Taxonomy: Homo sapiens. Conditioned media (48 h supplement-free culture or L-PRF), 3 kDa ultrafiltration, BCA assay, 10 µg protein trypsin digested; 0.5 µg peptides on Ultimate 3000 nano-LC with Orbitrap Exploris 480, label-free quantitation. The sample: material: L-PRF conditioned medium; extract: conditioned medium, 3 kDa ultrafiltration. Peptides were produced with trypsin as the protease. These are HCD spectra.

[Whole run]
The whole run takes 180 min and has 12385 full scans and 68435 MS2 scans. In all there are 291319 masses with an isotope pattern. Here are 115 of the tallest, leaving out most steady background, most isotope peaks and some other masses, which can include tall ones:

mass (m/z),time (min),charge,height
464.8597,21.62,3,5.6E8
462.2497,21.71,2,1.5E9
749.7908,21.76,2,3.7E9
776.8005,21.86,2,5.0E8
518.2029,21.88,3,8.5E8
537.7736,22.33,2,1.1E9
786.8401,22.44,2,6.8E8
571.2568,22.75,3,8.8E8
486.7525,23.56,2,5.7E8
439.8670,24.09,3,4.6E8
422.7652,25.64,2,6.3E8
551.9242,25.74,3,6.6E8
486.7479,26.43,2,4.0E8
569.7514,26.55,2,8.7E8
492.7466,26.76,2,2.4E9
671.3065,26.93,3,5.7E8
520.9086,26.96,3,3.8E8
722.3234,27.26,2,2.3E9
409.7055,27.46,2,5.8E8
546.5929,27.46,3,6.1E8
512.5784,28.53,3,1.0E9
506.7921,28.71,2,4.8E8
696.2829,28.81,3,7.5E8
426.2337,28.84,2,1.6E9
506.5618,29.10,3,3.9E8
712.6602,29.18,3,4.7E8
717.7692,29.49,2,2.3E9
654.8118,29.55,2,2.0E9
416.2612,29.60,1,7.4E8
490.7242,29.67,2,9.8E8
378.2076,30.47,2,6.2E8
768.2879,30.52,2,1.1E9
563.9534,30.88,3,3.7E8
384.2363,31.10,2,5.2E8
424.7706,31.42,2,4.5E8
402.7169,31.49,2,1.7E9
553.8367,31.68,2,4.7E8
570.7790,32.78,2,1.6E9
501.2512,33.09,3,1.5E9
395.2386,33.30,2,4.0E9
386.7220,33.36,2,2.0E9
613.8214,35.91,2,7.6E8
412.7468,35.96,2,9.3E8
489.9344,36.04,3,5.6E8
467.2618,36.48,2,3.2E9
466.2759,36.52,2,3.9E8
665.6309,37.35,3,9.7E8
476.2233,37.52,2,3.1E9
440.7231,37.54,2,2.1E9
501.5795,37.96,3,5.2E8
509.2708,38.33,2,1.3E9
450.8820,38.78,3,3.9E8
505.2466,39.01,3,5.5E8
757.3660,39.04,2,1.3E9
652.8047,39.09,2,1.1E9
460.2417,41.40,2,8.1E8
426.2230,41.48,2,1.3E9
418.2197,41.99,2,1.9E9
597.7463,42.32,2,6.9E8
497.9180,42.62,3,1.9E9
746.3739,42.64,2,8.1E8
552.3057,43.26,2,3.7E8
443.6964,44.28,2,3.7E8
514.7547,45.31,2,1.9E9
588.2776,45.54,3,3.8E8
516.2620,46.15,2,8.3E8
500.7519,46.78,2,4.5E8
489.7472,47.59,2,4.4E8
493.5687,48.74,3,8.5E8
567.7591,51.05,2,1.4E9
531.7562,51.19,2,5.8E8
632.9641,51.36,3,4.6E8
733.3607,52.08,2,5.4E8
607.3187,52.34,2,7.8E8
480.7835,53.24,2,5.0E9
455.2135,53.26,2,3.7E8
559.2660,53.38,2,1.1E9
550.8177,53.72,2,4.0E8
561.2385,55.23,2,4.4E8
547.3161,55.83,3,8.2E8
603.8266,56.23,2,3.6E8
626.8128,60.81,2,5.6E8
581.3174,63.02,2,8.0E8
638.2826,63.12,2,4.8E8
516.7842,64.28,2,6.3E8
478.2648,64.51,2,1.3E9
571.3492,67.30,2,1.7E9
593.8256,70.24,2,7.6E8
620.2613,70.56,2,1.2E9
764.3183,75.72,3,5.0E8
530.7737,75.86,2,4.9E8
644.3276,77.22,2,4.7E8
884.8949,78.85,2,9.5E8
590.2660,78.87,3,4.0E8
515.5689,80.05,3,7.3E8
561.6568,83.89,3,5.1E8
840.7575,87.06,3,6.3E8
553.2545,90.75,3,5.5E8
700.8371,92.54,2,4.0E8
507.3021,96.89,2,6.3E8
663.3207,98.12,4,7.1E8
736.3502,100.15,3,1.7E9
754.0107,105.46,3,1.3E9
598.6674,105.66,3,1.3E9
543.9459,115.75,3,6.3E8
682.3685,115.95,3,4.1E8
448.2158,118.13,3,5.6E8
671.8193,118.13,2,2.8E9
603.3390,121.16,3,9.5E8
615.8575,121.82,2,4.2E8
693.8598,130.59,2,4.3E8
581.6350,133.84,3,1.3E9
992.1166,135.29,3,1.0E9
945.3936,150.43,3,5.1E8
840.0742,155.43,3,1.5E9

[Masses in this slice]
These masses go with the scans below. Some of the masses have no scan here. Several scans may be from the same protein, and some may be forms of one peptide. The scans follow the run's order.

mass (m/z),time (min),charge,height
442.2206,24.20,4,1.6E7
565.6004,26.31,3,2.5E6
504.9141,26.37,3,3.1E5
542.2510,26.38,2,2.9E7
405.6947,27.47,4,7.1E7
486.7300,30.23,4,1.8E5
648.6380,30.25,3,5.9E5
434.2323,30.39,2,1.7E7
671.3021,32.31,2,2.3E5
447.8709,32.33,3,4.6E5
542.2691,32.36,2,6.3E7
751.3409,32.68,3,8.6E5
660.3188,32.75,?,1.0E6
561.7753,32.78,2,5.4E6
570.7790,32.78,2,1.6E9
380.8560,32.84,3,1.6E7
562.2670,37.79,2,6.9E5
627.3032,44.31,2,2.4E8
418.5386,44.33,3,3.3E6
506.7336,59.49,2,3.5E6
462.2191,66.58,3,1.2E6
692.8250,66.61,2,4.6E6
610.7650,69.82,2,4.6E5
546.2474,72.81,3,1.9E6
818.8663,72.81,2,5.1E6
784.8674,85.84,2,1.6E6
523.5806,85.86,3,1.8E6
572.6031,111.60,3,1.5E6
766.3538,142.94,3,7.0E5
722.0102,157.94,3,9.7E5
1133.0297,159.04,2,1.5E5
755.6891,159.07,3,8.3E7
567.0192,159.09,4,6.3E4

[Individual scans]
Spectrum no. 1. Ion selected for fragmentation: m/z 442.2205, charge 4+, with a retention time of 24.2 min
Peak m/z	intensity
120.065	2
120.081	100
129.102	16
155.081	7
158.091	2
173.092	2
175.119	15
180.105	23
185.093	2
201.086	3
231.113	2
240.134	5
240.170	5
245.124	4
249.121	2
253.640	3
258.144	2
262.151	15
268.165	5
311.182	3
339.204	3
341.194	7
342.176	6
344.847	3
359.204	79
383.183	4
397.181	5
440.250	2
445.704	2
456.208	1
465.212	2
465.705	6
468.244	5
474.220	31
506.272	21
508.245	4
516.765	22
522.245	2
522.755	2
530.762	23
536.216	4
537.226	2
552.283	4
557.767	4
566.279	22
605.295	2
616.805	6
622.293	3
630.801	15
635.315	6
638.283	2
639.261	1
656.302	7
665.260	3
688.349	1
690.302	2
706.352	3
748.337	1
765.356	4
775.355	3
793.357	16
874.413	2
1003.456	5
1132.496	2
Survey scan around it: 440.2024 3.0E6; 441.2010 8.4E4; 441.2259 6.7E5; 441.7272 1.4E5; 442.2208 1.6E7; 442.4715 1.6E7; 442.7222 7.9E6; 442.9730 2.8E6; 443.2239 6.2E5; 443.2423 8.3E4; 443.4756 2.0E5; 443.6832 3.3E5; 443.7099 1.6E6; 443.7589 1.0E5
Assignments: 175.119 (y1 +R); 262.151 (y2 +S); 359.204 (y3 +P); 180.105 (y3^2); 506.272 (y4 +F); 253.640 (y4^2); 635.315 (y5 +E); 706.352 (y6 +A); 258.144 (b2 +KE); 173.092 (b3^2 +S); 656.302 (b6 +SSH); 793.357 (b7 +H); 397.181 (b7^2); 445.704 (b8^2 +P); 474.220 (b9^2 +G); 530.762 (b10^2 +I); 566.279 (b11^2 +A); 630.801 (b12^2 +E); 158.091 (y1-NH3); 245.124 (y2-NH3); 341.194 (y3-H2O); 342.176 (y3-NH3); 240.134 (b2-H2O); 638.283 (b6-H2O); 775.355 (b7-H2O); 465.212 (b9-H2O^2); 465.705 (b9-NH3^2); 522.245 (b10-NH3^2); 557.767 (b11-NH3^2); 622.293 (b12-NH3^2); 155.081 (int(PG)); 185.093 (int(PS)); 201.086 (int(AE)); 268.165 (int(PGI)); 339.204 (int(PGIA)); 468.244 (int(PGIAE)); 120.081 (imm F)
Match: KESSSHHPGIAEFPSR [0.99]
Protein: Fibrinogen alpha chain (FGA, P02671)

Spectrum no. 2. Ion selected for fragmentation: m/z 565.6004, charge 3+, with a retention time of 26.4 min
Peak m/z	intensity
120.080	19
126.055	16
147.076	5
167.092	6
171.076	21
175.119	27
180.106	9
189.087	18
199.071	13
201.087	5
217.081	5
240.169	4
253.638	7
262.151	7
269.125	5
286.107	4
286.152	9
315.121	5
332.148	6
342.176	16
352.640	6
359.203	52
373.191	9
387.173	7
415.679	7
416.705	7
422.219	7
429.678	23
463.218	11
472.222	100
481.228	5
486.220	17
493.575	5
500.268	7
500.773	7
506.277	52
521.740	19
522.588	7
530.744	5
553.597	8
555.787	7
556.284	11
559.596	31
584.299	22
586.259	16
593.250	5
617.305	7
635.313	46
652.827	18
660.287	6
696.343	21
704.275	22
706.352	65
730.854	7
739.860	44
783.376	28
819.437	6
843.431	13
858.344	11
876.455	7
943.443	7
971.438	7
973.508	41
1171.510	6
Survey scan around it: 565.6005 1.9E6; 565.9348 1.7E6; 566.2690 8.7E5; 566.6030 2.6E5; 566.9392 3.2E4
Assignments: 175.119 (y1 +R); 262.151 (y2 +S); 359.203 (y3 +P); 180.106 (y3^2); 506.277 (y4 +F); 253.638 (y4^2); 635.313 (y5 +E); 706.352 (y6 +A); 819.437 (y7 +I); 876.455 (y8 +G); 973.508 (y9 +P); 584.299 (y10^2 +H[Carbamidomethyl]); 652.827 (y11^2 +H); 696.343 (y12^2 +S); 739.860 (y13^2 +S); 493.575 (y13^3); 783.376 (y14^2 +S); 522.588 (y14^3); 217.081 (b2 +ES); 530.744 (b10^2); 342.176 (y3-NH3); 617.305 (y5-H2O); 730.854 (y13-H2O^2); 199.071 (b2-H2O); 704.275 (b6-H2O); 352.640 (b6-H2O^2); 858.344 (b8-H2O); 429.678 (b8-H2O^2); 971.438 (b9-H2O); 486.220 (b9-H2O^2); 521.740 (b10-H2O^2); 1171.510 (b11-H2O); 586.259 (b11-H2O^2); 189.087 (a2); 559.596 (p-H2O^3); 201.087 (int(AE)); 332.148 (int(HH[Carbamidomethyl])); 120.080 (imm F)
Match: ESSSHH[Carbamidomethyl]PGIAEFPSR [0.45] or ESSSH[Carbamidomethyl]HPGIAEFPSR [0.30] or anything else [0.25]
Protein: Fibrinogen alpha chain (FGA, P02671), if the peptide is right

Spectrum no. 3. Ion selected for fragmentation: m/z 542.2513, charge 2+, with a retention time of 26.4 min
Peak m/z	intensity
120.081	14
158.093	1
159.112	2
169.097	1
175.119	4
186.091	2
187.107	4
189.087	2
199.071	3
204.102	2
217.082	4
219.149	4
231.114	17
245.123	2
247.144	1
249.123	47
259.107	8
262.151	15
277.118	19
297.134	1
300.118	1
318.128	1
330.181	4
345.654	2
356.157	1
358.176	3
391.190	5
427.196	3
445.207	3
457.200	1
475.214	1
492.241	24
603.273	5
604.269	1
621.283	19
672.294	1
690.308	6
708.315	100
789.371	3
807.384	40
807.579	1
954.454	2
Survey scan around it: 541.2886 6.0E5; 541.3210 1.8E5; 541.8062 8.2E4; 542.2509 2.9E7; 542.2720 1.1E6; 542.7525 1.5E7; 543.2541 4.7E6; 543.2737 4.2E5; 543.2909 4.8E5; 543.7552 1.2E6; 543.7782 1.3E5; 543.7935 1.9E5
Assignments: 175.119 (y1 +R); 262.151 (y2 +S); 391.190 (y3 +E); 492.241 (y4 +T); 621.283 (y5 +E); 708.315 (y6 +S); 807.384 (y7 +V); 954.454 (y8 +F); 277.118 (b2 +EF); 158.093 (y1-NH3); 245.123 (y2-NH3); 475.214 (y4-NH3); 603.273 (y5-H2O); 690.308 (y6-H2O); 345.654 (y6-H2O^2); 789.371 (y7-H2O); 259.107 (b2-H2O); 358.176 (b3-H2O); 445.207 (b4-H2O); 249.123 (a2); 159.112 (int(VS-CO)); 169.097 (int(VS-H2O)); 187.107 (int(VS)); 189.087 (int(SE-CO)); 199.071 (int(SE-H2O)); 217.082 (int(SE)); 219.149 (int(FV-CO)); 247.144 (int(FV)); 300.118 (int(SET-H2O)); 318.128 (int(SET)); 120.081 (imm F)
Match: EFVSETESR [0.99]
Protein: Fibrinogen alpha chain (FGA, P02671)

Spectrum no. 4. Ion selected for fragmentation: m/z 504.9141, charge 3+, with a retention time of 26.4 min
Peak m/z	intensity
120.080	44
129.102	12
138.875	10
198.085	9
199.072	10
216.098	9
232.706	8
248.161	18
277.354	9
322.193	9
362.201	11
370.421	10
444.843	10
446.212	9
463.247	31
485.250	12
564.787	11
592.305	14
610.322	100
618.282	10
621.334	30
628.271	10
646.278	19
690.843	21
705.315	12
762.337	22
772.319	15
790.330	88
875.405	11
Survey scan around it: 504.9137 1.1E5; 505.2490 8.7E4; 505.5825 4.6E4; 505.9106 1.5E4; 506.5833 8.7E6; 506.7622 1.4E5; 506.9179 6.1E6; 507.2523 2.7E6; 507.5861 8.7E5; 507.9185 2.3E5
Assignments: 248.161 (y2 +TK); 362.201 (y3 +N); 463.247 (y4 +T); 610.322 (y5 +F); 646.278 (b6); 790.330 (b8 +SG); 129.102 (y1-H2O); 592.305 (y5-H2O); 199.072 (b2-H2O); 628.271 (b6-H2O); 772.319 (b8-H2O); 618.282 (a6); 762.337 (a8); 198.085 (int(TN-H2O)); 216.098 (int(TN)); 120.080 (imm F)
Match: ESRGSESGIFTNTK [0.90]
Protein: Fibrinogen alpha chain (FGA, P02671)

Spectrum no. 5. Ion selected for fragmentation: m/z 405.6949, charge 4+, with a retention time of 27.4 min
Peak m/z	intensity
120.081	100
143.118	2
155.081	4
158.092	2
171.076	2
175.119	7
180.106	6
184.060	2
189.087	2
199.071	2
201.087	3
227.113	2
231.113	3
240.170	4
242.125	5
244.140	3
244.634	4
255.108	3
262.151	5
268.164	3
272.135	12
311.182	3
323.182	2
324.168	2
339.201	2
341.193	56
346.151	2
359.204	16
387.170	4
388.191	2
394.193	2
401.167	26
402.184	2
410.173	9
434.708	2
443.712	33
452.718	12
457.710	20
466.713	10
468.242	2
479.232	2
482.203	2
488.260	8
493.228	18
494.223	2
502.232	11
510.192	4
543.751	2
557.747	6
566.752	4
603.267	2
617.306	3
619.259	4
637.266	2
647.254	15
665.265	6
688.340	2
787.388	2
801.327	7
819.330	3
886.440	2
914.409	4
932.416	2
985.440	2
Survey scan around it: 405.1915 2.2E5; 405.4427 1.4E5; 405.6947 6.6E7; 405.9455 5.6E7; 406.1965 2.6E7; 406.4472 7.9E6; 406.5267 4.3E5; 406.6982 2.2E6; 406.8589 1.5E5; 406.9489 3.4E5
Assignments: nothing assigned
Match: no reliable match

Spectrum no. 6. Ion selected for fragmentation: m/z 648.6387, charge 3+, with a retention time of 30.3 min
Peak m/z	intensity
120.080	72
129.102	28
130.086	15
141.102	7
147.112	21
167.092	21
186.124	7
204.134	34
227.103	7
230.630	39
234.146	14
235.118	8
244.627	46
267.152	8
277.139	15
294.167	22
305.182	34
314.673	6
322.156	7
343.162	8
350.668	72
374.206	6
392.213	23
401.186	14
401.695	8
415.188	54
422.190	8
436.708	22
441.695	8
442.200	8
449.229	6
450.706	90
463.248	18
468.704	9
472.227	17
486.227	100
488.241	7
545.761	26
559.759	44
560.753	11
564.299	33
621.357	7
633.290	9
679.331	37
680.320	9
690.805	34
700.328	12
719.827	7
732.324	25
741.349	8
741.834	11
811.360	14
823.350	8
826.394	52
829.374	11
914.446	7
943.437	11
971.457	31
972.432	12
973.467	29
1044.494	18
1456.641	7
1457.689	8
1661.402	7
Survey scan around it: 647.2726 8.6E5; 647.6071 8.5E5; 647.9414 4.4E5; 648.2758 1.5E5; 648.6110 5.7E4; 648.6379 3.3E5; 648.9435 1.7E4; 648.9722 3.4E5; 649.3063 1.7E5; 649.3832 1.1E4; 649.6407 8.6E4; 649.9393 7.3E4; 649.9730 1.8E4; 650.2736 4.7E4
Assignments: 147.112 (y1 +K); 204.134 (y2 +G); 305.182 (y3 +T); 392.213 (y4 +S); 463.248 (y5 +A); 564.299 (y6 +T); 679.331 (y7 +D); 826.394 (y8 +F); 973.467 (y9 +F); 1044.494 (y10 +A); 1456.641 (y14); 294.167 (b2 +HR); 488.241 (b3 +H[Carbamidomethyl]); 244.627 (b3^2); 700.328 (b5 +PD); 350.668 (b5^2); 829.374 (b6 +E); 415.188 (b6^2); 450.706 (b7^2 +A); 971.457 (b8 +A); 486.227 (b8^2); 559.759 (b9^2 +F); 633.290 (b10^2 +F); 690.805 (b11^2 +D); 129.102 (y1-H2O); 130.086 (y1-NH3); 186.124 (y2-H2O); 374.206 (y4-H2O); 719.827 (y14-H2O^2); 277.139 (b2-NH3); 811.360 (b6-H2O); 441.695 (b7-H2O^2); 442.200 (b7-NH3^2); 732.324 (b12-H2O^2); 120.080 (imm F)
Match: HRH[Carbamidomethyl]PDEAAFFDTASTGK [0.90]
Protein: Fibrinogen alpha chain (FGA, P02671)

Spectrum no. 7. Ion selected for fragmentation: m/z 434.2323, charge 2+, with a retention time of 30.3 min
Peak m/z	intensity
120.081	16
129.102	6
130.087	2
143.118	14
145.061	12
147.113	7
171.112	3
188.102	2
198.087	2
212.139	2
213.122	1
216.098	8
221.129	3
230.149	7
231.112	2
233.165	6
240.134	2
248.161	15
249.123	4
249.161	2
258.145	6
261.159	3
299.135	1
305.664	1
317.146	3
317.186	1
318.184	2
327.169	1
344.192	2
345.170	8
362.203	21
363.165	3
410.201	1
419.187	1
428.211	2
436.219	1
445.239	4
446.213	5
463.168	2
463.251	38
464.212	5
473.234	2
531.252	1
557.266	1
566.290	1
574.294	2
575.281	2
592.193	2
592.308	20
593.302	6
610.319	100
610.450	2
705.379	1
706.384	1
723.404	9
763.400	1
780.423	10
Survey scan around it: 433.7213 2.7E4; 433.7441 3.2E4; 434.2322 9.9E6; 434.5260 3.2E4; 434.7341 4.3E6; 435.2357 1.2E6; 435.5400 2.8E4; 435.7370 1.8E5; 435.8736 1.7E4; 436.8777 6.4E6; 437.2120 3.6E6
Compared with scan 4, the neutral mass is about 645.27 Da lighter. Recurring here: that scan's y2, y3, y4 and y5. Shifted by that mass: scan 4's b8 to 145.061 (b2 here).
Assignments: 147.113 (y1 +K); 248.161 (y2 +T); 362.203 (y3 +N); 463.251 (y4 +T); 610.319 (y5 +F); 305.664 (y5^2); 723.404 (y6 +I); 780.423 (y7 +G); 145.061 (b2 +SG); 258.145 (b3 +I); 129.102 (y1-H2O); 130.087 (y1-NH3); 344.192 (y3-H2O); 445.239 (y4-H2O); 592.308 (y5-H2O); 763.400 (y7-NH3); 240.134 (b3-H2O); 230.149 (a3); 143.118 (int(GI-CO)); 171.112 (int(GI)); 188.102 (int(TN-CO)); 198.087 (int(TN-H2O)); 216.098 (int(TN)); 221.129 (int(FT-CO)); 231.112 (int(FT-H2O)); 233.165 (int(IF-CO)); 249.123 (int(FT)); 261.159 (int(IF)); 299.135 (int(TNT-H2O)); 317.146 (int(TNT)); 363.165 (int(FTN)); 464.212 (int(FTNT)); 120.081 (imm F)
Match: SGIFTNTK [0.99]
Protein: Fibrinogen alpha chain (FGA, P02671)

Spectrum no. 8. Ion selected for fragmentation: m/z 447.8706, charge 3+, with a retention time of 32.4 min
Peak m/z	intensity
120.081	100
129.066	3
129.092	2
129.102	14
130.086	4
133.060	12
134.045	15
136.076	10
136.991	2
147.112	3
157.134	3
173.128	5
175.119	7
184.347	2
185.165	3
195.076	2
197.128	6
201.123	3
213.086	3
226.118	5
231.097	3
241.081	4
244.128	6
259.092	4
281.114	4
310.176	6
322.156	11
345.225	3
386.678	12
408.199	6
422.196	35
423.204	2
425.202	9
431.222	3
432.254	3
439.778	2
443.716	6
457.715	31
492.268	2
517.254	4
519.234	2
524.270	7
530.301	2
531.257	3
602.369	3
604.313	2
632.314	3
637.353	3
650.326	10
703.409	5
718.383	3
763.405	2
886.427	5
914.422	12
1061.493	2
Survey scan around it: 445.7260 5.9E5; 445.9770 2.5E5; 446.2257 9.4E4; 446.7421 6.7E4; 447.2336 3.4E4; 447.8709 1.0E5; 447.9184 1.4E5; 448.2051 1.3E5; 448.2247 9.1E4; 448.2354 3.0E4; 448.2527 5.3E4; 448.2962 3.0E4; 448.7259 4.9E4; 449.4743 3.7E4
Assignments: 134.045 (y1 +D); 281.114 (y2 +F); 431.222 (b3 +HRH); 322.156 (b5^2 +PD); 386.678 (b6^2 +E); 422.196 (b7^2 +A); 914.422 (b8 +A); 457.715 (b8^2); 1061.493 (b9 +F); 886.427 (a8); 213.086 (int(PD)); 120.081 (imm F)
Match: HRHPDEAAFFD [0.99]
Protein: Fibrinogen alpha chain (FGA, P02671)

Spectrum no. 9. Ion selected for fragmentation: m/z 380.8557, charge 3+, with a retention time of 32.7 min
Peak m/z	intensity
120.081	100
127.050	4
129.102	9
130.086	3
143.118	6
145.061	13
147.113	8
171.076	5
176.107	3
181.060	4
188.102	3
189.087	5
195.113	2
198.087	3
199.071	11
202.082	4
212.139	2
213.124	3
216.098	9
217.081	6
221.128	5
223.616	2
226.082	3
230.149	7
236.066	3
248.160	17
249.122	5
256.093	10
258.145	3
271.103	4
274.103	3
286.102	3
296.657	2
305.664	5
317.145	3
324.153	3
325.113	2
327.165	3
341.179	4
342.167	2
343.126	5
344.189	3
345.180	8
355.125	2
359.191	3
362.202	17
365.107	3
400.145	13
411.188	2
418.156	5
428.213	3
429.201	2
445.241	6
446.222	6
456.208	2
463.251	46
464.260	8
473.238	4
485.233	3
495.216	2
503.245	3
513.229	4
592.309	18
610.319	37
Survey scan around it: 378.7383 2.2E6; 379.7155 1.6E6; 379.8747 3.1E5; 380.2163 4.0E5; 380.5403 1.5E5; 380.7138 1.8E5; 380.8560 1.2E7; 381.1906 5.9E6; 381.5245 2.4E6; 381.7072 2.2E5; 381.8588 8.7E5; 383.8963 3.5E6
Compared with scan 7, this peptide measures about 273.10 Da heavier. The peaks in common include scan 7's y1, y2, y3, y4, y5 and y5^2. Moved by the same mass: scan 7's b2 to 418.156 (b5 here).
Assignments: 147.113 (y1 +K); 248.160 (y2 +T); 362.202 (y3 +N); 463.251 (y4 +T); 610.319 (y5 +F); 305.664 (y5^2); 145.061 (b2 +GS); 274.103 (b3 +E); 418.156 (b5 +SG); 129.102 (y1-H2O); 130.086 (y1-NH3); 230.149 (y2-H2O); 344.189 (y3-H2O); 345.180 (y3-NH3); 445.241 (y4-H2O); 446.222 (y4-NH3); 223.616 (y4-NH3^2); 592.309 (y5-H2O); 296.657 (y5-H2O^2); 127.050 (b2-H2O); 256.093 (b3-H2O); 343.126 (b4-H2O); 400.145 (b5-H2O); 513.229 (b6-H2O); 188.102 (int(TN-CO)); 189.087 (int(SE-CO)); 198.087 (int(TN-H2O)); 199.071 (int(SE-H2O)); 216.098 (int(TN)); 217.081 (int(SE)); 221.128 (int(FT-CO)); 249.122 (int(FT)); 258.145 (int(SGI)); 317.145 (int(TNT)); 120.081 (imm F)
Match: GSESGIFTNTK [0.99]
Protein: Fibrinogen alpha chain (FGA, P02671)

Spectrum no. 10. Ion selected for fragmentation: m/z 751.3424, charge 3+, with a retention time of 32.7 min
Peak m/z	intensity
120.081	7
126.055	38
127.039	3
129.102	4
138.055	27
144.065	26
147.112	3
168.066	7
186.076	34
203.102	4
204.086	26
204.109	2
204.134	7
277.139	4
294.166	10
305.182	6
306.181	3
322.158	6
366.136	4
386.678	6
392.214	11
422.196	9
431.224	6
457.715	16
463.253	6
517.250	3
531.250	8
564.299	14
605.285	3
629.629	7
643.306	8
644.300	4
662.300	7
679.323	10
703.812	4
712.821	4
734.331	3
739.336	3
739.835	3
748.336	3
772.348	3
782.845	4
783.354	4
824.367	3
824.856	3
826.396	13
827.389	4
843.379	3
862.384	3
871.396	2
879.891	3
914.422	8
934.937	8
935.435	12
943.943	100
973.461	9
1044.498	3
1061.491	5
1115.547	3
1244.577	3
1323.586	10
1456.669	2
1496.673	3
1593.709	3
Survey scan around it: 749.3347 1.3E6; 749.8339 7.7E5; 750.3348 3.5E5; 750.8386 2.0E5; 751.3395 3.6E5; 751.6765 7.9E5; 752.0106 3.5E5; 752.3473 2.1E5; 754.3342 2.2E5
Assignments: 147.112 (y1 +K); 204.134 (y2 +G); 305.182 (y3 +T); 392.214 (y4 +S); 463.253 (y5 +A); 564.299 (y6 +T); 679.323 (y7 +D); 826.396 (y8 +F); 973.461 (y9 +F); 1044.498 (y10 +A); 1115.547 (y11 +A); 1244.577 (y12 +E); 1456.669 (y14 +PD); 1593.709 (y15 +H); 294.166 (b2 +HR); 431.224 (b3 +H); 643.306 (b5 +PD); 322.158 (b5^2); 772.348 (b6 +E); 386.678 (b6^2); 843.379 (b7 +A); 422.196 (b7^2); 914.422 (b8 +A); 457.715 (b8^2); 1061.491 (b9 +F); 531.250 (b9^2); 1323.586 (b11 +FD); 662.300 (b11^2); 712.821 (b12^2 +T); 748.336 (b13^2 +A); 129.102 (y1-H2O); 277.139 (b2-NH3); 703.812 (b12-H2O^2); 739.336 (b13-H2O^2); 782.845 (b14-H2O^2); 862.384 (b16-NH3^2); 138.055 (HexNAc fragment); 144.065 (HexNAc fragment); 168.066 (HexNAc-2H2O); 186.076 (HexNAc-H2O); 204.086 (HexNAc); 366.136 (HexHexNAc); 629.629 (Y0^3); 943.943 (Y0^2); 120.081 (imm F); 739.835 (b13-H2O^2 13C)
Match: HRHPDEAAFFDTASTGK with O-linked sugar of composition HexNAc1Hex1 (+365.132 Da); the site is not settled [0.90]
Protein: Fibrinogen alpha chain (FGA, P02671)

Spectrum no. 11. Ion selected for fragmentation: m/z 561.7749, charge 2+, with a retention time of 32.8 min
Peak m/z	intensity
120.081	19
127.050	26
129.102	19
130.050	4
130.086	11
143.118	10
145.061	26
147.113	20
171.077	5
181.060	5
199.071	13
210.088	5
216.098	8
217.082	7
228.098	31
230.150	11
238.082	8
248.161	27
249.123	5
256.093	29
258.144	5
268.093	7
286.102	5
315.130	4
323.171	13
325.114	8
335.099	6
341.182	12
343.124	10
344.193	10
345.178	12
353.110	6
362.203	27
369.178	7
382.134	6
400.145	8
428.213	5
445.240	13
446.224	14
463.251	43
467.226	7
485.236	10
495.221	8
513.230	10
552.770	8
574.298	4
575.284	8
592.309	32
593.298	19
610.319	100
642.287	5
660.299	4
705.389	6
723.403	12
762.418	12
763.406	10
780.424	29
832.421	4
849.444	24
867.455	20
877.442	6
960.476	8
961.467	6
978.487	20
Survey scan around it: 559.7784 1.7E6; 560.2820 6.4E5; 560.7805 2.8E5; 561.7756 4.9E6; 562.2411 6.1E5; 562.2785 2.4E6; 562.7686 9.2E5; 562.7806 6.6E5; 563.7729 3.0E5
Against scan 9, this peptide measures about 18.01 Da lighter. The peaks in common include that scan's b2, y1, y2, y3, y4 and y5. Moved by the same mass: scan 9's b3 to 256.093, b5 to 400.145.
Assignments: 147.113 (y1 +K); 248.161 (y2 +T); 362.203 (y3 +N); 463.251 (y4 +T); 610.319 (y5 +F); 723.403 (y6 +I); 780.424 (y7 +G); 867.455 (y8 +S); 978.487 (y9 +E[Dehydrated]); 145.061 (b2 +GS); 256.093 (b3 +E[Dehydrated]); 343.124 (b4 +S); 400.145 (b5 +G); 513.230 (b6 +I); 660.299 (b7 +F); 129.102 (y1-H2O); 130.086 (y1-NH3); 230.150 (y2-H2O); 344.193 (y3-H2O); 345.178 (y3-NH3); 445.240 (y4-H2O); 446.224 (y4-NH3); 592.309 (y5-H2O); 593.298 (y5-NH3); 705.389 (y6-H2O); 762.418 (y7-H2O); 849.444 (y8-H2O); 960.476 (y9-H2O); 961.467 (y9-NH3); 127.050 (b2-H2O); 238.082 (b3-H2O); 325.114 (b4-H2O); 382.134 (b5-H2O); 495.221 (b6-H2O); 642.287 (b7-H2O); 228.098 (a3); 315.130 (a4); 485.236 (a6); 552.770 (p-H2O^2); 171.077 (int(SE[Dehydrated]-CO)); 181.060 (int(SE[Dehydrated]-H2O)); 199.071 (int(SE[Dehydrated])); 216.098 (int(TN)); 249.123 (int(FT)); 258.144 (int(SGI)); 268.093 (int(SE[Dehydrated]S-H2O)); 286.102 (int(SE[Dehydrated]S)); 369.178 (int(E[Dehydrated]SGI)); 120.081 (imm F)
Match: GSE[Dehydrated]SGIFTNTK [0.70] or GSES[Dehydrated]GIFTNTK [0.15] or anything else [0.15]
Protein: Fibrinogen alpha chain (FGA, P02671)

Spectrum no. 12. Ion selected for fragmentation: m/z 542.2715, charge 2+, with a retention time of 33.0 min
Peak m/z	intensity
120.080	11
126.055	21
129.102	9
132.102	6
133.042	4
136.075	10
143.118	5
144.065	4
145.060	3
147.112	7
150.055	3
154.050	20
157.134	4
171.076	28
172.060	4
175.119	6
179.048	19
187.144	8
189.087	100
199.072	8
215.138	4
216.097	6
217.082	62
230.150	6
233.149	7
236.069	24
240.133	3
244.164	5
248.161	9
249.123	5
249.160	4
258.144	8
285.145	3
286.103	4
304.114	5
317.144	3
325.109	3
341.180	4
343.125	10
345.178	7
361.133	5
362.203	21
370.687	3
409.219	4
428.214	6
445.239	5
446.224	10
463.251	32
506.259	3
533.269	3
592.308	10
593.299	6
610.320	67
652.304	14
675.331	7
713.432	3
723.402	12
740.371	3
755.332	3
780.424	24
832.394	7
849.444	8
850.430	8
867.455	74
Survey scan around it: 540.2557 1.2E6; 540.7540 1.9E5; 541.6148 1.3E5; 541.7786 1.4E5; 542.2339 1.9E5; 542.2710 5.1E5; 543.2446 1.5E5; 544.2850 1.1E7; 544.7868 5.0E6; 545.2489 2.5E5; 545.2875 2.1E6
Relative to scan 9, the neutral mass is about 57.02 Da lighter. The peaks in common include that scan's y1, y2, y3, y4 and y5. Moved by the same mass: that scan's b3 to 217.082 (b2 here), b5 to 361.133 (b4 here).
Assignments: 147.112 (y1 +K); 248.161 (y2 +T); 362.203 (y3 +N); 463.251 (y4 +T); 610.320 (y5 +F); 723.402 (y6 +I); 780.424 (y7 +G); 867.455 (y8 +S); 217.082 (b2 +SE); 304.114 (b3 +S); 361.133 (b4 +G); 129.102 (y1-H2O); 230.150 (y2-H2O); 345.178 (y3-NH3); 445.239 (y4-H2O); 446.224 (y4-NH3); 592.308 (y5-H2O); 849.444 (y8-H2O); 850.430 (y8-NH3); 199.072 (b2-H2O); 286.103 (b3-H2O); 343.125 (b4-H2O); 189.087 (a2); 533.269 (p-H2O^2); 145.060 (int(SG)); 216.097 (int(TN)); 240.133 (int(SGI-H2O)); 249.123 (int(FT)); 258.144 (int(SGI)); 317.144 (int(TNT)); 120.080 (imm F)
Match: SESGIFTNTK [0.99]
Protein: Fibrinogen alpha chain (FGA, P02671)

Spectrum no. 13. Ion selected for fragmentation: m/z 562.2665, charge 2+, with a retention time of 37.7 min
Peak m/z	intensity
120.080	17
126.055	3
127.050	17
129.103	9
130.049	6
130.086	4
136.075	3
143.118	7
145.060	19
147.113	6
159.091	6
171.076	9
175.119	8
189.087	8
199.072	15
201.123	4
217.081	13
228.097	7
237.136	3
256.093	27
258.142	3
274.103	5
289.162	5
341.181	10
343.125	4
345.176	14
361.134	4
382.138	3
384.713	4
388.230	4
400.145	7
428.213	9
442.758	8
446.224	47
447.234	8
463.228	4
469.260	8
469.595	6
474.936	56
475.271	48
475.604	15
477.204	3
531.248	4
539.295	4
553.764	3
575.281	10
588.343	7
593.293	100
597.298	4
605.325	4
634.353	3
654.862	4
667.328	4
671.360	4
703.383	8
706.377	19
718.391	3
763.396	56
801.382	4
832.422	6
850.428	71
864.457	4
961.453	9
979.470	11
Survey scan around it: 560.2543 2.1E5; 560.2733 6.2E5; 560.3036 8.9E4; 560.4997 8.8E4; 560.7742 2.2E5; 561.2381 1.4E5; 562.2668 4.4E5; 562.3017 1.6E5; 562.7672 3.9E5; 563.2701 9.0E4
Relative to scan 9, the neutral mass is about 17.03 Da lighter. Shared peaks include scan 9's b2, b3 and y1. Shifted by that mass: scan 9's y3 to 345.176, y4 to 446.224, y5 to 593.293.
Assignments: 147.113 (y1 +K); 345.176 (y3 +N[Ammonia-loss]T); 446.224 (y4 +T); 593.293 (y5 +F); 706.377 (y6 +I); 763.396 (y7 +G); 850.428 (y8 +S); 979.470 (y9 +E); 145.060 (b2 +GS); 274.103 (b3 +E); 361.134 (b4 +S); 129.103 (y1-H2O); 130.086 (y1-NH3); 428.213 (y4-H2O); 575.281 (y5-H2O); 832.422 (y8-H2O); 961.453 (y9-H2O); 127.050 (b2-H2O); 256.093 (b3-H2O); 343.125 (b4-H2O); 400.145 (b5-H2O); 171.076 (int(TN[Ammonia-loss]-CO)); 189.087 (int(SE-CO)); 199.072 (int(TN[Ammonia-loss])); 217.081 (int(SE)); 258.142 (int(SGI)); 120.080 (imm F)
Match: GSESGIFTN[Ammonia-loss]TK [0.75] or anything else [0.25]
Protein: Fibrinogen alpha chain (FGA, P02671), if the peptide is right

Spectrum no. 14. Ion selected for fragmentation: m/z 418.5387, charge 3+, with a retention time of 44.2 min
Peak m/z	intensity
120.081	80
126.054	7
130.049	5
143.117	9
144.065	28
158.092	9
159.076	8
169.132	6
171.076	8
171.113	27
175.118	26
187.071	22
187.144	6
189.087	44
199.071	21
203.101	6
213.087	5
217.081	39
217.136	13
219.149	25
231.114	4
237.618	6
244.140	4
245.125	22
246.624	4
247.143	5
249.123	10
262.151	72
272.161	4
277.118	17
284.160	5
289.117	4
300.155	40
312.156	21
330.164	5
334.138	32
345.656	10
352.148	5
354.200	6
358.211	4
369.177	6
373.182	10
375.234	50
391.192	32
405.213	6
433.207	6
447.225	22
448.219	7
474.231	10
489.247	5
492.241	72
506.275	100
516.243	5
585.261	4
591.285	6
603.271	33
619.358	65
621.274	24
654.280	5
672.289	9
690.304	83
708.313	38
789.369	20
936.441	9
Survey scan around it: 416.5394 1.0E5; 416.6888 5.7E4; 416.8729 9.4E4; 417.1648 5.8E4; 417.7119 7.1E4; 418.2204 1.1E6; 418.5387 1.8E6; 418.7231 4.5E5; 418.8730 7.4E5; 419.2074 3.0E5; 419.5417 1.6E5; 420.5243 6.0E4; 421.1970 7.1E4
Against scan 3, this peptide measures about 170.11 Da heavier. Shared peaks include that scan's y1, y2, y3, y4 and y6. Moved by the same mass: scan 3's b2 to 447.225 (b4 here).
Assignments: 175.118 (y1 +R); 262.151 (y2 +S); 391.192 (y3 +E); 492.241 (y4 +T); 246.624 (y4^2); 708.313 (y6 +SE); 171.113 (b2 +LG); 300.155 (b3 +E); 447.225 (b4 +F); 158.092 (y1-NH3); 244.140 (y2-H2O); 245.125 (y2-NH3); 373.182 (y3-H2O); 474.231 (y4-H2O); 237.618 (y4-H2O^2); 603.271 (y5-H2O); 690.304 (y6-H2O); 345.656 (y6-H2O^2); 789.369 (y7-H2O); 936.441 (y8-H2O); 143.117 (a2); 272.161 (a3); 159.076 (int(GE-CO)); 187.071 (int(GE)); 189.087 (int(SE-CO)); 199.071 (int(SE-H2O)); 217.081 (int(SE)); 219.149 (int(FV-CO)); 247.143 (int(FV)); 249.123 (int(EF-CO)); 277.118 (int(EF)); 334.138 (int(GEF)); 433.207 (int(GEFV)); 120.081 (imm F)
Match: LGEFVSETESR [0.99]
Protein: Fibrinogen alpha chain (FGA, P02671)

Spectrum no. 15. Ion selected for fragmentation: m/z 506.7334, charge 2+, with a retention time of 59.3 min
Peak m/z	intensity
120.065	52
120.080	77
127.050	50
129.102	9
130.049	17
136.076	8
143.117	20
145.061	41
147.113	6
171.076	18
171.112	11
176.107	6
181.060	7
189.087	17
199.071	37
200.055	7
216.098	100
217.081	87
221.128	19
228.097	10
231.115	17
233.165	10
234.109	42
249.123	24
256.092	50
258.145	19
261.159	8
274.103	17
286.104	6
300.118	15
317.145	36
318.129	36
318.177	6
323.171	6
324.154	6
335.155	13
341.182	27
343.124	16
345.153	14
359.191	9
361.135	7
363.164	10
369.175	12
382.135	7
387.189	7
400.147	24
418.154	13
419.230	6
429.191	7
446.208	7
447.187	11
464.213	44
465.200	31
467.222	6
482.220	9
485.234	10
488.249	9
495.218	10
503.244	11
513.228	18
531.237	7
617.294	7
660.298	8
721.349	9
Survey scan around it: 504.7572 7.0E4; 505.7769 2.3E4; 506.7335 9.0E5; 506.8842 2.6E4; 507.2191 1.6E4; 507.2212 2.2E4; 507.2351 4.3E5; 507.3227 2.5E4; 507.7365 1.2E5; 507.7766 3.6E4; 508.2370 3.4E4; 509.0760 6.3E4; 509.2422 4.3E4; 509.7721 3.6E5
Compared with scan 9, this peptide measures about 128.09 Da lighter. Shared peaks include that scan's b2, b3 and b5. Moved by the same mass: that scan's y2 to 120.065 (y1 here), y3 to 234.109 (y2 here), y4 to 335.155 (y3 here), y5 to 482.220 (y4 here).
Assignments: 120.065 (y1 +T); 234.109 (y2 +N); 335.155 (y3 +T); 482.220 (y4 +F); 145.061 (b2 +GS); 274.103 (b3 +E); 361.135 (b4 +S); 418.154 (b5 +G); 531.237 (b6 +I); 216.098 (y2-H2O); 217.081 (y2-NH3); 317.145 (y3-H2O); 318.129 (y3-NH3); 464.213 (y4-H2O); 465.200 (y4-NH3); 721.349 (y7-H2O); 127.050 (b2-H2O); 256.092 (b3-H2O); 343.124 (b4-H2O); 400.147 (b5-H2O); 513.228 (b6-H2O); 660.298 (b7-H2O); 503.244 (a6); 143.117 (int(GI-CO)); 171.112 (int(GI)); 221.128 (int(FT-CO)); 233.165 (int(IF-CO)); 249.123 (int(FT)); 258.145 (int(SGI)); 261.159 (int(IF)); 345.153 (int(FTN-H2O)); 363.164 (int(FTN)); 387.189 (int(ESGI)); 419.230 (int(GIFT)); 120.080 (imm F)
Match: GSESGIFTNT [0.99]
Protein: Fibrinogen alpha chain (FGA, P02671)

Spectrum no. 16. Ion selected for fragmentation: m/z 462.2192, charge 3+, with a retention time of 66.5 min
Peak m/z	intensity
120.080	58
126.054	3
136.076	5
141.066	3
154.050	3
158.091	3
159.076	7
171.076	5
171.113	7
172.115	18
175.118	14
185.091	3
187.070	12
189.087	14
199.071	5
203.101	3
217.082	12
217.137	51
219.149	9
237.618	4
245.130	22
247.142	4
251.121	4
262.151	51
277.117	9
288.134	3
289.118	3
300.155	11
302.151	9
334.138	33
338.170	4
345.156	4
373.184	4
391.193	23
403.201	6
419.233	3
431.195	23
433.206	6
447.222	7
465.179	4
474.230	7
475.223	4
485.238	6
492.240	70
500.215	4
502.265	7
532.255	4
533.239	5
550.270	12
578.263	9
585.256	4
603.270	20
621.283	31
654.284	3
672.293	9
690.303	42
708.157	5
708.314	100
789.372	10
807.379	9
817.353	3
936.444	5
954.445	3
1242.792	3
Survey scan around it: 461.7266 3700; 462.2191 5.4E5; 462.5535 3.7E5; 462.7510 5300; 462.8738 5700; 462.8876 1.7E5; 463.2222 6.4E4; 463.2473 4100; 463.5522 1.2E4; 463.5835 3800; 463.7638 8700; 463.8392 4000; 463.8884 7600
Relative to scan 14, this peptide measures about 131.04 Da heavier. The peaks in common include that scan's y1, y2, y3, y4 and y6. Moved by the same mass: scan 14's b2 to 302.151 (b3 here), b3 to 431.195 (b4 here), b4 to 578.263 (b5 here).
Assignments: 175.118 (y1 +R); 262.151 (y2 +S); 391.193 (y3 +E); 492.240 (y4 +T); 621.283 (y5 +E); 708.314 (y6 +S); 807.379 (y7 +V); 954.445 (y8 +F); 245.130 (b2 +ML); 302.151 (b3 +G); 431.195 (b4 +E); 578.263 (b5 +F); 158.091 (y1-NH3); 373.184 (y3-H2O); 474.230 (y4-H2O); 237.618 (y4-H2O^2); 603.270 (y5-H2O); 690.303 (y6-H2O); 789.372 (y7-H2O); 936.444 (y8-H2O); 533.239 (y9-H2O^2); 217.137 (a2); 403.201 (a4); 550.270 (a5); 159.076 (int(GE-CO)); 171.113 (int(LG)); 187.070 (int(GE)); 189.087 (int(SE-CO)); 199.071 (int(SE-H2O)); 217.082 (int(SE)); 219.149 (int(FV-CO)); 247.142 (int(FV)); 277.117 (int(EF)); 300.155 (int(LGE)); 334.138 (int(GEF)); 433.206 (int(GEFV)); 447.222 (int(LGEF)); 120.080 (imm F)
Match: MLGEFVSETESR [0.99]
Protein: Fibrinogen alpha chain (FGA, P02671)

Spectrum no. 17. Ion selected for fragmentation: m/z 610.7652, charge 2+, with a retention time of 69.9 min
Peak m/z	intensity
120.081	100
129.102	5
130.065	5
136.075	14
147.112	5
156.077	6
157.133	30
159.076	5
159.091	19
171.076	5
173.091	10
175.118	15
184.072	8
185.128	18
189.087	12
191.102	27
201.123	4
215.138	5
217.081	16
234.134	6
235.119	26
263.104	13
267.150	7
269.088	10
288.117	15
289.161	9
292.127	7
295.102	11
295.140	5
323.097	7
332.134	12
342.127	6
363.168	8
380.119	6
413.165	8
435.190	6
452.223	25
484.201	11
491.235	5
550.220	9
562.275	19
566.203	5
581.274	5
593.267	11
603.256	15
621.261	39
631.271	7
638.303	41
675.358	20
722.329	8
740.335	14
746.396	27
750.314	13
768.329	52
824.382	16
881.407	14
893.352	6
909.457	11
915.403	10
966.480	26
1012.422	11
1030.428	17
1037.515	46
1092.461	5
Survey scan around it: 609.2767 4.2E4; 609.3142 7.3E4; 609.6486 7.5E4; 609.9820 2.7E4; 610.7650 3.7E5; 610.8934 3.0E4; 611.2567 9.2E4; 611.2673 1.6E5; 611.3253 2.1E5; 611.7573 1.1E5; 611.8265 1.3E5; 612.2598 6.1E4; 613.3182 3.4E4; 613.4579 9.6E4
Assignments: 191.102 (y2 +TA); 235.119 (b2 +HP); 550.220 (b5 +DEA); 621.261 (b6 +A); 768.329 (b7 +F); 915.403 (b8 +F); 1030.428 (b9 +D); 173.091 (y2-H2O); 288.117 (y3-H2O); 435.190 (y4-H2O); 332.134 (b3-H2O); 603.256 (b6-H2O); 750.314 (b7-H2O); 1012.422 (b9-H2O); 593.267 (a6); 740.335 (a7); 342.127 (int(PDE)); 413.165 (int(PDEA)); 484.201 (int(PDEAA)); 631.271 (int(PDEAAF)); 120.081 (imm F)
Match: HPDEAAFFDTA [0.99]
Protein: Fibrinogen alpha chain (FGA, P02671)

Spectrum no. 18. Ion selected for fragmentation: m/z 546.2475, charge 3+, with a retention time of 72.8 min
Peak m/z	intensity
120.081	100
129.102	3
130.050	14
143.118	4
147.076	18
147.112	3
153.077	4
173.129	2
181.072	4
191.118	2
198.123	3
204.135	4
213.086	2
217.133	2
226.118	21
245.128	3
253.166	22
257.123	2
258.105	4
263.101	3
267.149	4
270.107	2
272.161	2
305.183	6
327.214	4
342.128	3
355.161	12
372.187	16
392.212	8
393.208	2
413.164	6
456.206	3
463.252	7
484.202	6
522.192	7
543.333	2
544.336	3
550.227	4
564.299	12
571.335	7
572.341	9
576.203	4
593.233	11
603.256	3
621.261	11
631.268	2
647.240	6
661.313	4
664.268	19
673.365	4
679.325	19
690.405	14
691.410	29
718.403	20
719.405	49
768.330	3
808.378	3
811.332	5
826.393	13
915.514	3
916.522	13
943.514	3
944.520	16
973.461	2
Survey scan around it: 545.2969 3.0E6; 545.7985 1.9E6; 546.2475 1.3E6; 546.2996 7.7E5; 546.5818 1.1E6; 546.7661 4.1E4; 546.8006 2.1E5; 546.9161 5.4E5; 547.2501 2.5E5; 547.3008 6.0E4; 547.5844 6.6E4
Compared with scan 6, this peptide measures about 307.17 Da lighter. The peaks in common include scan 6's y2, y3, y4, y5, y6, y7, y8 and y9. Shifted by that mass: scan 6's b3 to 181.072 (b1 here), b6 to 522.192 (b4 here), b8 to 664.268 (b6 here).
Assignments: 147.112 (y1 +K); 204.135 (y2 +G); 305.183 (y3 +T); 392.212 (y4 +S); 463.252 (y5 +A); 564.299 (y6 +T); 679.325 (y7 +D); 826.393 (y8 +F); 973.461 (y9 +F); 181.072 (b1 +[Carbamyl]-H); 522.192 (b4 +PDE); 593.233 (b5 +A); 664.268 (b6 +A); 811.332 (b7 +F); 129.102 (y1-H2O); 661.313 (y7-H2O); 808.378 (y8-H2O); 153.077 (a1); 342.128 (int(PDE)); 413.164 (int(PDEA)); 484.202 (int(PDEAA)); 631.268 (int(PDEAAF)); 120.081 (imm F)
Match: [Carbamyl]-HPDEAAFFDTASTGK [0.85] or anything else [0.15]
Protein: Fibrinogen alpha chain (FGA, P02671)

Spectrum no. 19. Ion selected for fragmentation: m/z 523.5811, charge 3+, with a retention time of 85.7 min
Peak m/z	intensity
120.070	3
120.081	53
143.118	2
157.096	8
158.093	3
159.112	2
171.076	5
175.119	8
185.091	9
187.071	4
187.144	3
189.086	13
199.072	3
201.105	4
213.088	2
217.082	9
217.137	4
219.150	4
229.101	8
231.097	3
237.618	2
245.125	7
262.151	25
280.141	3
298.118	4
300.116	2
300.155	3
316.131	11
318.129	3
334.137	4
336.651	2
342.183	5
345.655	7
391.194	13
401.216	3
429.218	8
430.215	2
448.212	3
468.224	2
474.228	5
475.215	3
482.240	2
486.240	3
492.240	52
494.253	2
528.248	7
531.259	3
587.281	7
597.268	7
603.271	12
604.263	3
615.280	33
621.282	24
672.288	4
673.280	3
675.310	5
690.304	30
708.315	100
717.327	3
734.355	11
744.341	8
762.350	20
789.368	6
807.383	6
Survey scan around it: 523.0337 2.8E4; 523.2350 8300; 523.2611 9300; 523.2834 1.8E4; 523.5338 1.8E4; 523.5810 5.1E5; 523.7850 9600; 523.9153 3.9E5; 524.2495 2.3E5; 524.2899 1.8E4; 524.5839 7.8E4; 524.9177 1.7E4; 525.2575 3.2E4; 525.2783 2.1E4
Against scan 16, this peptide measures about 184.09 Da heavier. Recurring here: scan 16's y1, y2, y3, y4, y5, y6 and y7. Moved by the same mass: scan 16's b2 to 429.218 (b4 here), b3 to 486.240 (b5 here), b4 to 615.280 (b6 here), b5 to 762.350 (b7 here).
Assignments: 175.119 (y1 +R); 262.151 (y2 +S); 391.194 (y3 +E); 492.240 (y4 +T); 621.282 (y5 +E); 708.315 (y6 +S); 807.383 (y7 +V); 185.091 (b2 +SP); 316.131 (b3 +M); 429.218 (b4 +L); 486.240 (b5 +G); 615.280 (b6 +E); 762.350 (b7 +F); 158.093 (y1-NH3); 245.125 (y2-NH3); 474.228 (y4-H2O); 475.215 (y4-NH3); 237.618 (y4-H2O^2); 603.271 (y5-H2O); 604.263 (y5-NH3); 690.304 (y6-H2O); 345.655 (y6-H2O^2); 789.368 (y7-H2O); 298.118 (b3-H2O); 468.224 (b5-H2O); 597.268 (b6-H2O); 744.341 (b7-H2O); 157.096 (a2); 587.281 (a6); 734.355 (a7); 187.071 (int(GE)); 189.086 (int(SE-CO)); 199.072 (int(SE-H2O)); 201.105 (int(PM-CO)); 213.088 (int(ET-H2O)); 217.082 (int(SE)); 229.101 (int(PM)); 231.097 (int(ET)); 300.155 (int(LGE)); 318.129 (int(SET)); 334.137 (int(GEF)); 342.183 (int(PML)); 528.248 (int(PMLGE)); 120.081 (imm F)
Match: SPMLGEFVSETESR [0.99]
Protein: Fibrinogen alpha chain (FGA, P02671)

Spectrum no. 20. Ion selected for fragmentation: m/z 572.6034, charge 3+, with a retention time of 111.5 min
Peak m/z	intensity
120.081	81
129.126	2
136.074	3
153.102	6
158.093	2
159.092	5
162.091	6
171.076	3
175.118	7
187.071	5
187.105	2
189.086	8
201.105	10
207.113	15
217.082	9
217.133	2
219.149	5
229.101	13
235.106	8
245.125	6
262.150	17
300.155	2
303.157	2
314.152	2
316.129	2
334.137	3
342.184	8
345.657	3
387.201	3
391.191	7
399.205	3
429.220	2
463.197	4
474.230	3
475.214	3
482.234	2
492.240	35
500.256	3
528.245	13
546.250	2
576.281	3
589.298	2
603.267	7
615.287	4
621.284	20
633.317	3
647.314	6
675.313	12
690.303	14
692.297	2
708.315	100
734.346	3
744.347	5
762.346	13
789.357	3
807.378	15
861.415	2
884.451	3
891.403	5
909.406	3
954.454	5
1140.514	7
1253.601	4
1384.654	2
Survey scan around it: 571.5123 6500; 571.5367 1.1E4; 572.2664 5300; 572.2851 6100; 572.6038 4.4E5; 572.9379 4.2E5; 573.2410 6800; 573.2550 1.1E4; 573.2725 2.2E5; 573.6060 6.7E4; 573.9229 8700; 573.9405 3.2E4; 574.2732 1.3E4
Relative to scan 19, this peptide measures about 147.07 Da heavier. Recurring here: scan 19's y1, y2, y3, y4, y5, y6 and y7. Moved by the same mass: that scan's b3 to 463.197 (b4 here), b4 to 576.281 (b5 here), b5 to 633.317 (b6 here), b6 to 762.346 (b7 here), b7 to 909.406 (b8 here).
Assignments: 175.118 (y1 +R); 262.150 (y2 +S); 391.191 (y3 +E); 492.240 (y4 +T); 621.284 (y5 +E); 708.315 (y6 +S); 807.378 (y7 +V); 954.454 (y8 +F); 1140.514 (y10 +GE); 1253.601 (y11 +L); 1384.654 (y12 +M); 235.106 (b2 +FS); 463.197 (b4 +PM); 576.281 (b5 +L); 633.317 (b6 +G); 762.346 (b7 +E); 909.406 (b8 +F); 158.093 (y1-NH3); 245.125 (y2-NH3); 474.230 (y4-H2O); 475.214 (y4-NH3); 603.267 (y5-H2O); 690.303 (y6-H2O); 345.657 (y6-H2O^2); 314.152 (b3-H2O); 615.287 (b6-H2O); 744.347 (b7-H2O); 891.403 (b8-H2O); 207.113 (a2); 187.071 (int(GE)); 189.086 (int(SE-CO)); 201.105 (int(PM-CO)); 217.082 (int(SE)); 229.101 (int(PM)); 300.155 (int(LGE)); 316.129 (int(GEF-H2O)); 334.137 (int(GEF)); 342.184 (int(PML)); 399.205 (int(PMLG)); 528.245 (int(PMLGE)); 675.313 (int(PMLGEF)); 120.081 (imm F)
Match: FSPMLGEFVSETESR [0.99]
Protein: Fibrinogen alpha chain (FGA, P02671)

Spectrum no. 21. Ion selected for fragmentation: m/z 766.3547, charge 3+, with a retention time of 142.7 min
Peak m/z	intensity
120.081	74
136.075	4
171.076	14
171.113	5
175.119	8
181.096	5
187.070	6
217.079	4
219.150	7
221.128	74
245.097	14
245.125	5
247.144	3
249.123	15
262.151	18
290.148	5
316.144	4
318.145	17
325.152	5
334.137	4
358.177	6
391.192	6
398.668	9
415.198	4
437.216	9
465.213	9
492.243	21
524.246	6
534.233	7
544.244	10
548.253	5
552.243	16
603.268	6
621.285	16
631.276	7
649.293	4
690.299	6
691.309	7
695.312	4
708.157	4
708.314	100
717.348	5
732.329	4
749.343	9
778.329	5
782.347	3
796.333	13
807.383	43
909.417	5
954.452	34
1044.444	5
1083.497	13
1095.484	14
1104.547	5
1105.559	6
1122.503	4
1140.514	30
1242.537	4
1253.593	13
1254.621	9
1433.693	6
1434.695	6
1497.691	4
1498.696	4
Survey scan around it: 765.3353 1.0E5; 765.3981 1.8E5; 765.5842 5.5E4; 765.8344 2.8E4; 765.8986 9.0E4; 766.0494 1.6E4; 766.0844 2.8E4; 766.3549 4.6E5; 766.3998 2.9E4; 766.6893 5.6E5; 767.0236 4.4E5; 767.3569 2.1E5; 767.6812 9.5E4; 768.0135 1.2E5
Compared with scan 20, this peptide measures about 581.25 Da heavier. The peaks in common include scan 20's y3, y4, y5, y6, y7, y8, y10 and y11. Moved by the same mass: scan 20's b4 to 1044.444 (b9 here).
Assignments: 175.119 (y1 +R); 262.151 (y2 +S); 391.192 (y3 +E); 492.243 (y4 +T); 621.285 (y5 +E); 708.314 (y6 +S); 807.383 (y7 +V); 954.452 (y8 +F); 1083.497 (y9 +E); 1140.514 (y10 +G); 1253.593 (y11 +L); 1497.691 (y13 +PM[Oxidation]); 749.343 (y13^2); 249.123 (b2 +TF); 1044.444 (b9); 245.125 (y2-NH3); 603.268 (y5-H2O); 690.299 (y6-H2O); 1122.503 (y10-H2O); 1433.693 (y13-CH4SO); 717.348 (y13-CH4SO^2); 548.253 (b5-H2O); 695.312 (b6-H2O); 782.347 (b7-H2O); 221.128 (a2); 171.076 (int(P[Oxidation]G)); 171.113 (int(LG)); 187.070 (int(GE)); 219.150 (int(FV-CO)); 245.097 (int(PM[Oxidation])); 247.144 (int(FV)); 318.145 (int(FP[Oxidation]G)); 334.137 (int(GEF)); 358.177 (int(PM[Oxidation]L)); 415.198 (int(PM[Oxidation]LG)); 465.213 (int(FP[Oxidation]GF)); 544.244 (int(PM[Oxidation]LGE)); 552.243 (int(P[Oxidation]GFFS)); 649.293 (int(P[Oxidation]GFFSP)); 691.309 (int(PM[Oxidation]LGEF)); 120.081 (imm F); 1434.695 (y13-CH4SO 13C); 1498.696 (y13 13C)
Match: TFP[Oxidation]GFFSPM[Oxidation]LGEFVSETESR [0.65] or TFP[Oxidation]GFFSP[Oxidation]MLGEFVSETESR [0.05] or anything else [0.30]
Protein: Fibrinogen alpha chain (FGA, P02671), if the peptide is right

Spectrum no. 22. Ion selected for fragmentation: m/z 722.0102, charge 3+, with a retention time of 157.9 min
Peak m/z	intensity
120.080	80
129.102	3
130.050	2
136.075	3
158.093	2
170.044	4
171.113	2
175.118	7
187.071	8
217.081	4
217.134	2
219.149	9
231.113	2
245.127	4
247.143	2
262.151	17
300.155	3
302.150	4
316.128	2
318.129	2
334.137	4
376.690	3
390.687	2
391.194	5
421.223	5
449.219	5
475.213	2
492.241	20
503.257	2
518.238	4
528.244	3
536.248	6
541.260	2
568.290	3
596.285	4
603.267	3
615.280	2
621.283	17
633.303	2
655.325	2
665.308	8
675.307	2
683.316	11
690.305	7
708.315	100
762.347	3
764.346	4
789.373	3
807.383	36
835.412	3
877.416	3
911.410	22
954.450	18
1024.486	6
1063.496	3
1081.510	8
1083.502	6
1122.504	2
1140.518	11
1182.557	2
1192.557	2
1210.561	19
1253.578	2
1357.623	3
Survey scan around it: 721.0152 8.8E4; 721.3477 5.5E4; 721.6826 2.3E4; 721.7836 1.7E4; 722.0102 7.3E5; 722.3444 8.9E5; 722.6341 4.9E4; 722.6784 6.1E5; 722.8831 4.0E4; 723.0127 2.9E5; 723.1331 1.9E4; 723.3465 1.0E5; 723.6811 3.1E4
Compared with scan 20, this peptide measures about 448.22 Da heavier. Shared peaks include that scan's y2, y3, y4, y5, y6, y7, y8 and y10. Shifted by that mass: that scan's b2 to 683.316 (b6 here), b4 to 911.410 (b8 here), b5 to 1024.486 (b9 here), b7 to 1210.561 (b11 here), b8 to 1357.623 (b12 here).
Assignments: 175.118 (y1 +R); 262.151 (y2 +S); 391.194 (y3 +E); 492.241 (y4 +T); 621.283 (y5 +E); 708.315 (y6 +S); 807.383 (y7 +V); 954.450 (y8 +F); 1083.502 (y9 +E); 1140.518 (y10 +G); 245.127 (b2 +FP); 302.150 (b3 +G); 449.219 (b4 +F); 596.285 (b5 +F); 683.316 (b6 +S); 911.410 (b8 +PM); 1024.486 (b9 +L); 1081.510 (b10 +G); 1210.561 (b11 +E); 1357.623 (b12 +F); 158.093 (y1-NH3); 475.213 (y4-NH3); 603.267 (y5-H2O); 690.305 (y6-H2O); 789.373 (y7-H2O); 1122.504 (y10-H2O); 665.308 (b6-H2O); 1063.496 (b10-H2O); 1192.557 (b11-H2O); 217.134 (a2); 421.223 (a4); 568.290 (a5); 655.325 (a6); 1182.557 (a11); 171.113 (int(LG)); 187.071 (int(GE)); 217.081 (int(SE)); 219.149 (int(FV-CO)); 247.143 (int(FV)); 300.155 (int(LGE)); 316.128 (int(GEF-H2O)); 318.129 (int(SET)); 334.137 (int(GEF)); 528.244 (int(PMLGE)); 536.248 (int(PGFFS)); 633.303 (int(PGFFSP)); 120.080 (imm F)
Match: FPGFFSPMLGEFVSETESR [0.99]
Protein: Fibrinogen alpha chain (FGA, P02671)

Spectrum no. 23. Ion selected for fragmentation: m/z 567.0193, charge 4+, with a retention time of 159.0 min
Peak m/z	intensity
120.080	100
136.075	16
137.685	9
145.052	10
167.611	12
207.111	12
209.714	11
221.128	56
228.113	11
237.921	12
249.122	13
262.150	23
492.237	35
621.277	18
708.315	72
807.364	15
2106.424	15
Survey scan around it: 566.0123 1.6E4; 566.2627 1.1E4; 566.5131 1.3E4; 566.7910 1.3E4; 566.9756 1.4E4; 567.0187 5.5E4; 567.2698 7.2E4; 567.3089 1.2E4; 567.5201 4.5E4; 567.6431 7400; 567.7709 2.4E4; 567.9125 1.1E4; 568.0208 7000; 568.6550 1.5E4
Compared with scan 22, this peptide measures about 101.04 Da heavier. Shared peaks include scan 22's y2, y4, y5 and y6.
Assignments: 262.150 (y2 +SR); 492.237 (y4 +TE); 621.277 (y5 +E); 708.315 (y6 +S); 249.122 (b2 +TF); 221.128 (a2); 120.080 (imm F)
Match: TFPGFFSPMLGEFVSETESR [0.90]
Protein: Fibrinogen alpha chain (FGA, P02671)

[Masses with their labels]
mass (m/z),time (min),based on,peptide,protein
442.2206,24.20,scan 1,KESSSHHPGIAEFPSR,FGA
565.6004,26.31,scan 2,ESSSHH[Carbamidomethyl]PGIAEFPSR (only a guess),"FGA, if the peptide is right"
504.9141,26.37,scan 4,ESRGSESGIFTNTK,FGA
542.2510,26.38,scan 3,EFVSETESR,FGA
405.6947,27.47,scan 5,unassigned,-
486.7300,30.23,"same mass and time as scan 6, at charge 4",HRH[Carbamidomethyl]PDEAAFFDTASTGK,FGA
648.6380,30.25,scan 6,HRH[Carbamidomethyl]PDEAAFFDTASTGK,FGA
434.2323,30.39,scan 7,SGIFTNTK,FGA
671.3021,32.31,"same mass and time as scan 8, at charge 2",HRHPDEAAFFD,FGA
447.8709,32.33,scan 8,HRHPDEAAFFD,FGA
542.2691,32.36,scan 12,SESGIFTNTK,FGA
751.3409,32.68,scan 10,"HRHPDEAAFFDTASTGK, carrying O-linked sugar of composition HexNAc1Hex1 (+365.132 Da) at an undetermined site",FGA
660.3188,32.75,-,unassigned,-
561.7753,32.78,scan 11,GSE[Dehydrated]SGIFTNTK (site uncertain),FGA
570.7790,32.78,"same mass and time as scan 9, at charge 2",GSESGIFTNTK,FGA
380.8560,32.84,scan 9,GSESGIFTNTK,FGA
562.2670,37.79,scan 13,GSESGIFTN[Ammonia-loss]TK (uncertain),"FGA, if the peptide is right"
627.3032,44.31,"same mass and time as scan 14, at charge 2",LGEFVSETESR,FGA
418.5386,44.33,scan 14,LGEFVSETESR,FGA
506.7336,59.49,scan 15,GSESGIFTNT,FGA
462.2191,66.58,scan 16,MLGEFVSETESR,FGA
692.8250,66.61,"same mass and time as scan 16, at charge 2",MLGEFVSETESR,FGA
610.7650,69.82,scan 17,HPDEAAFFDTA,FGA
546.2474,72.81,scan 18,[Carbamyl]-HPDEAAFFDTASTGK,FGA
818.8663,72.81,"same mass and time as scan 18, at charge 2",[Carbamyl]-HPDEAAFFDTASTGK,FGA
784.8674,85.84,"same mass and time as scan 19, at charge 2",SPMLGEFVSETESR,FGA
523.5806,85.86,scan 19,SPMLGEFVSETESR,FGA
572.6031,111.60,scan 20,FSPMLGEFVSETESR,FGA
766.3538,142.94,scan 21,TFP[Oxidation]GFFSPM[Oxidation]LGEFVSETESR (uncertain),"FGA, if the peptide is right"
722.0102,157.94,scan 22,FPGFFSPMLGEFVSETESR,FGA
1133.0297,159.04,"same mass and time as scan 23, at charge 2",TFPGFFSPMLGEFVSETESR,FGA
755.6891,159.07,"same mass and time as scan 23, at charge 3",TFPGFFSPMLGEFVSETESR,FGA
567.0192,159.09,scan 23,TFPGFFSPMLGEFVSETESR,FGA

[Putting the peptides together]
- Scans 1, 3, 4, 6, 7, 8, 9, 10, 11, 12, 14, 15, 16, 17, 18, 19, 20, 22 and 23: 17 peptides of Fibrinogen alpha chain (FGA, P02671). These scans cover residues 511-573 of its 866 residues. Scans 2, 13 and 21 may belong here too.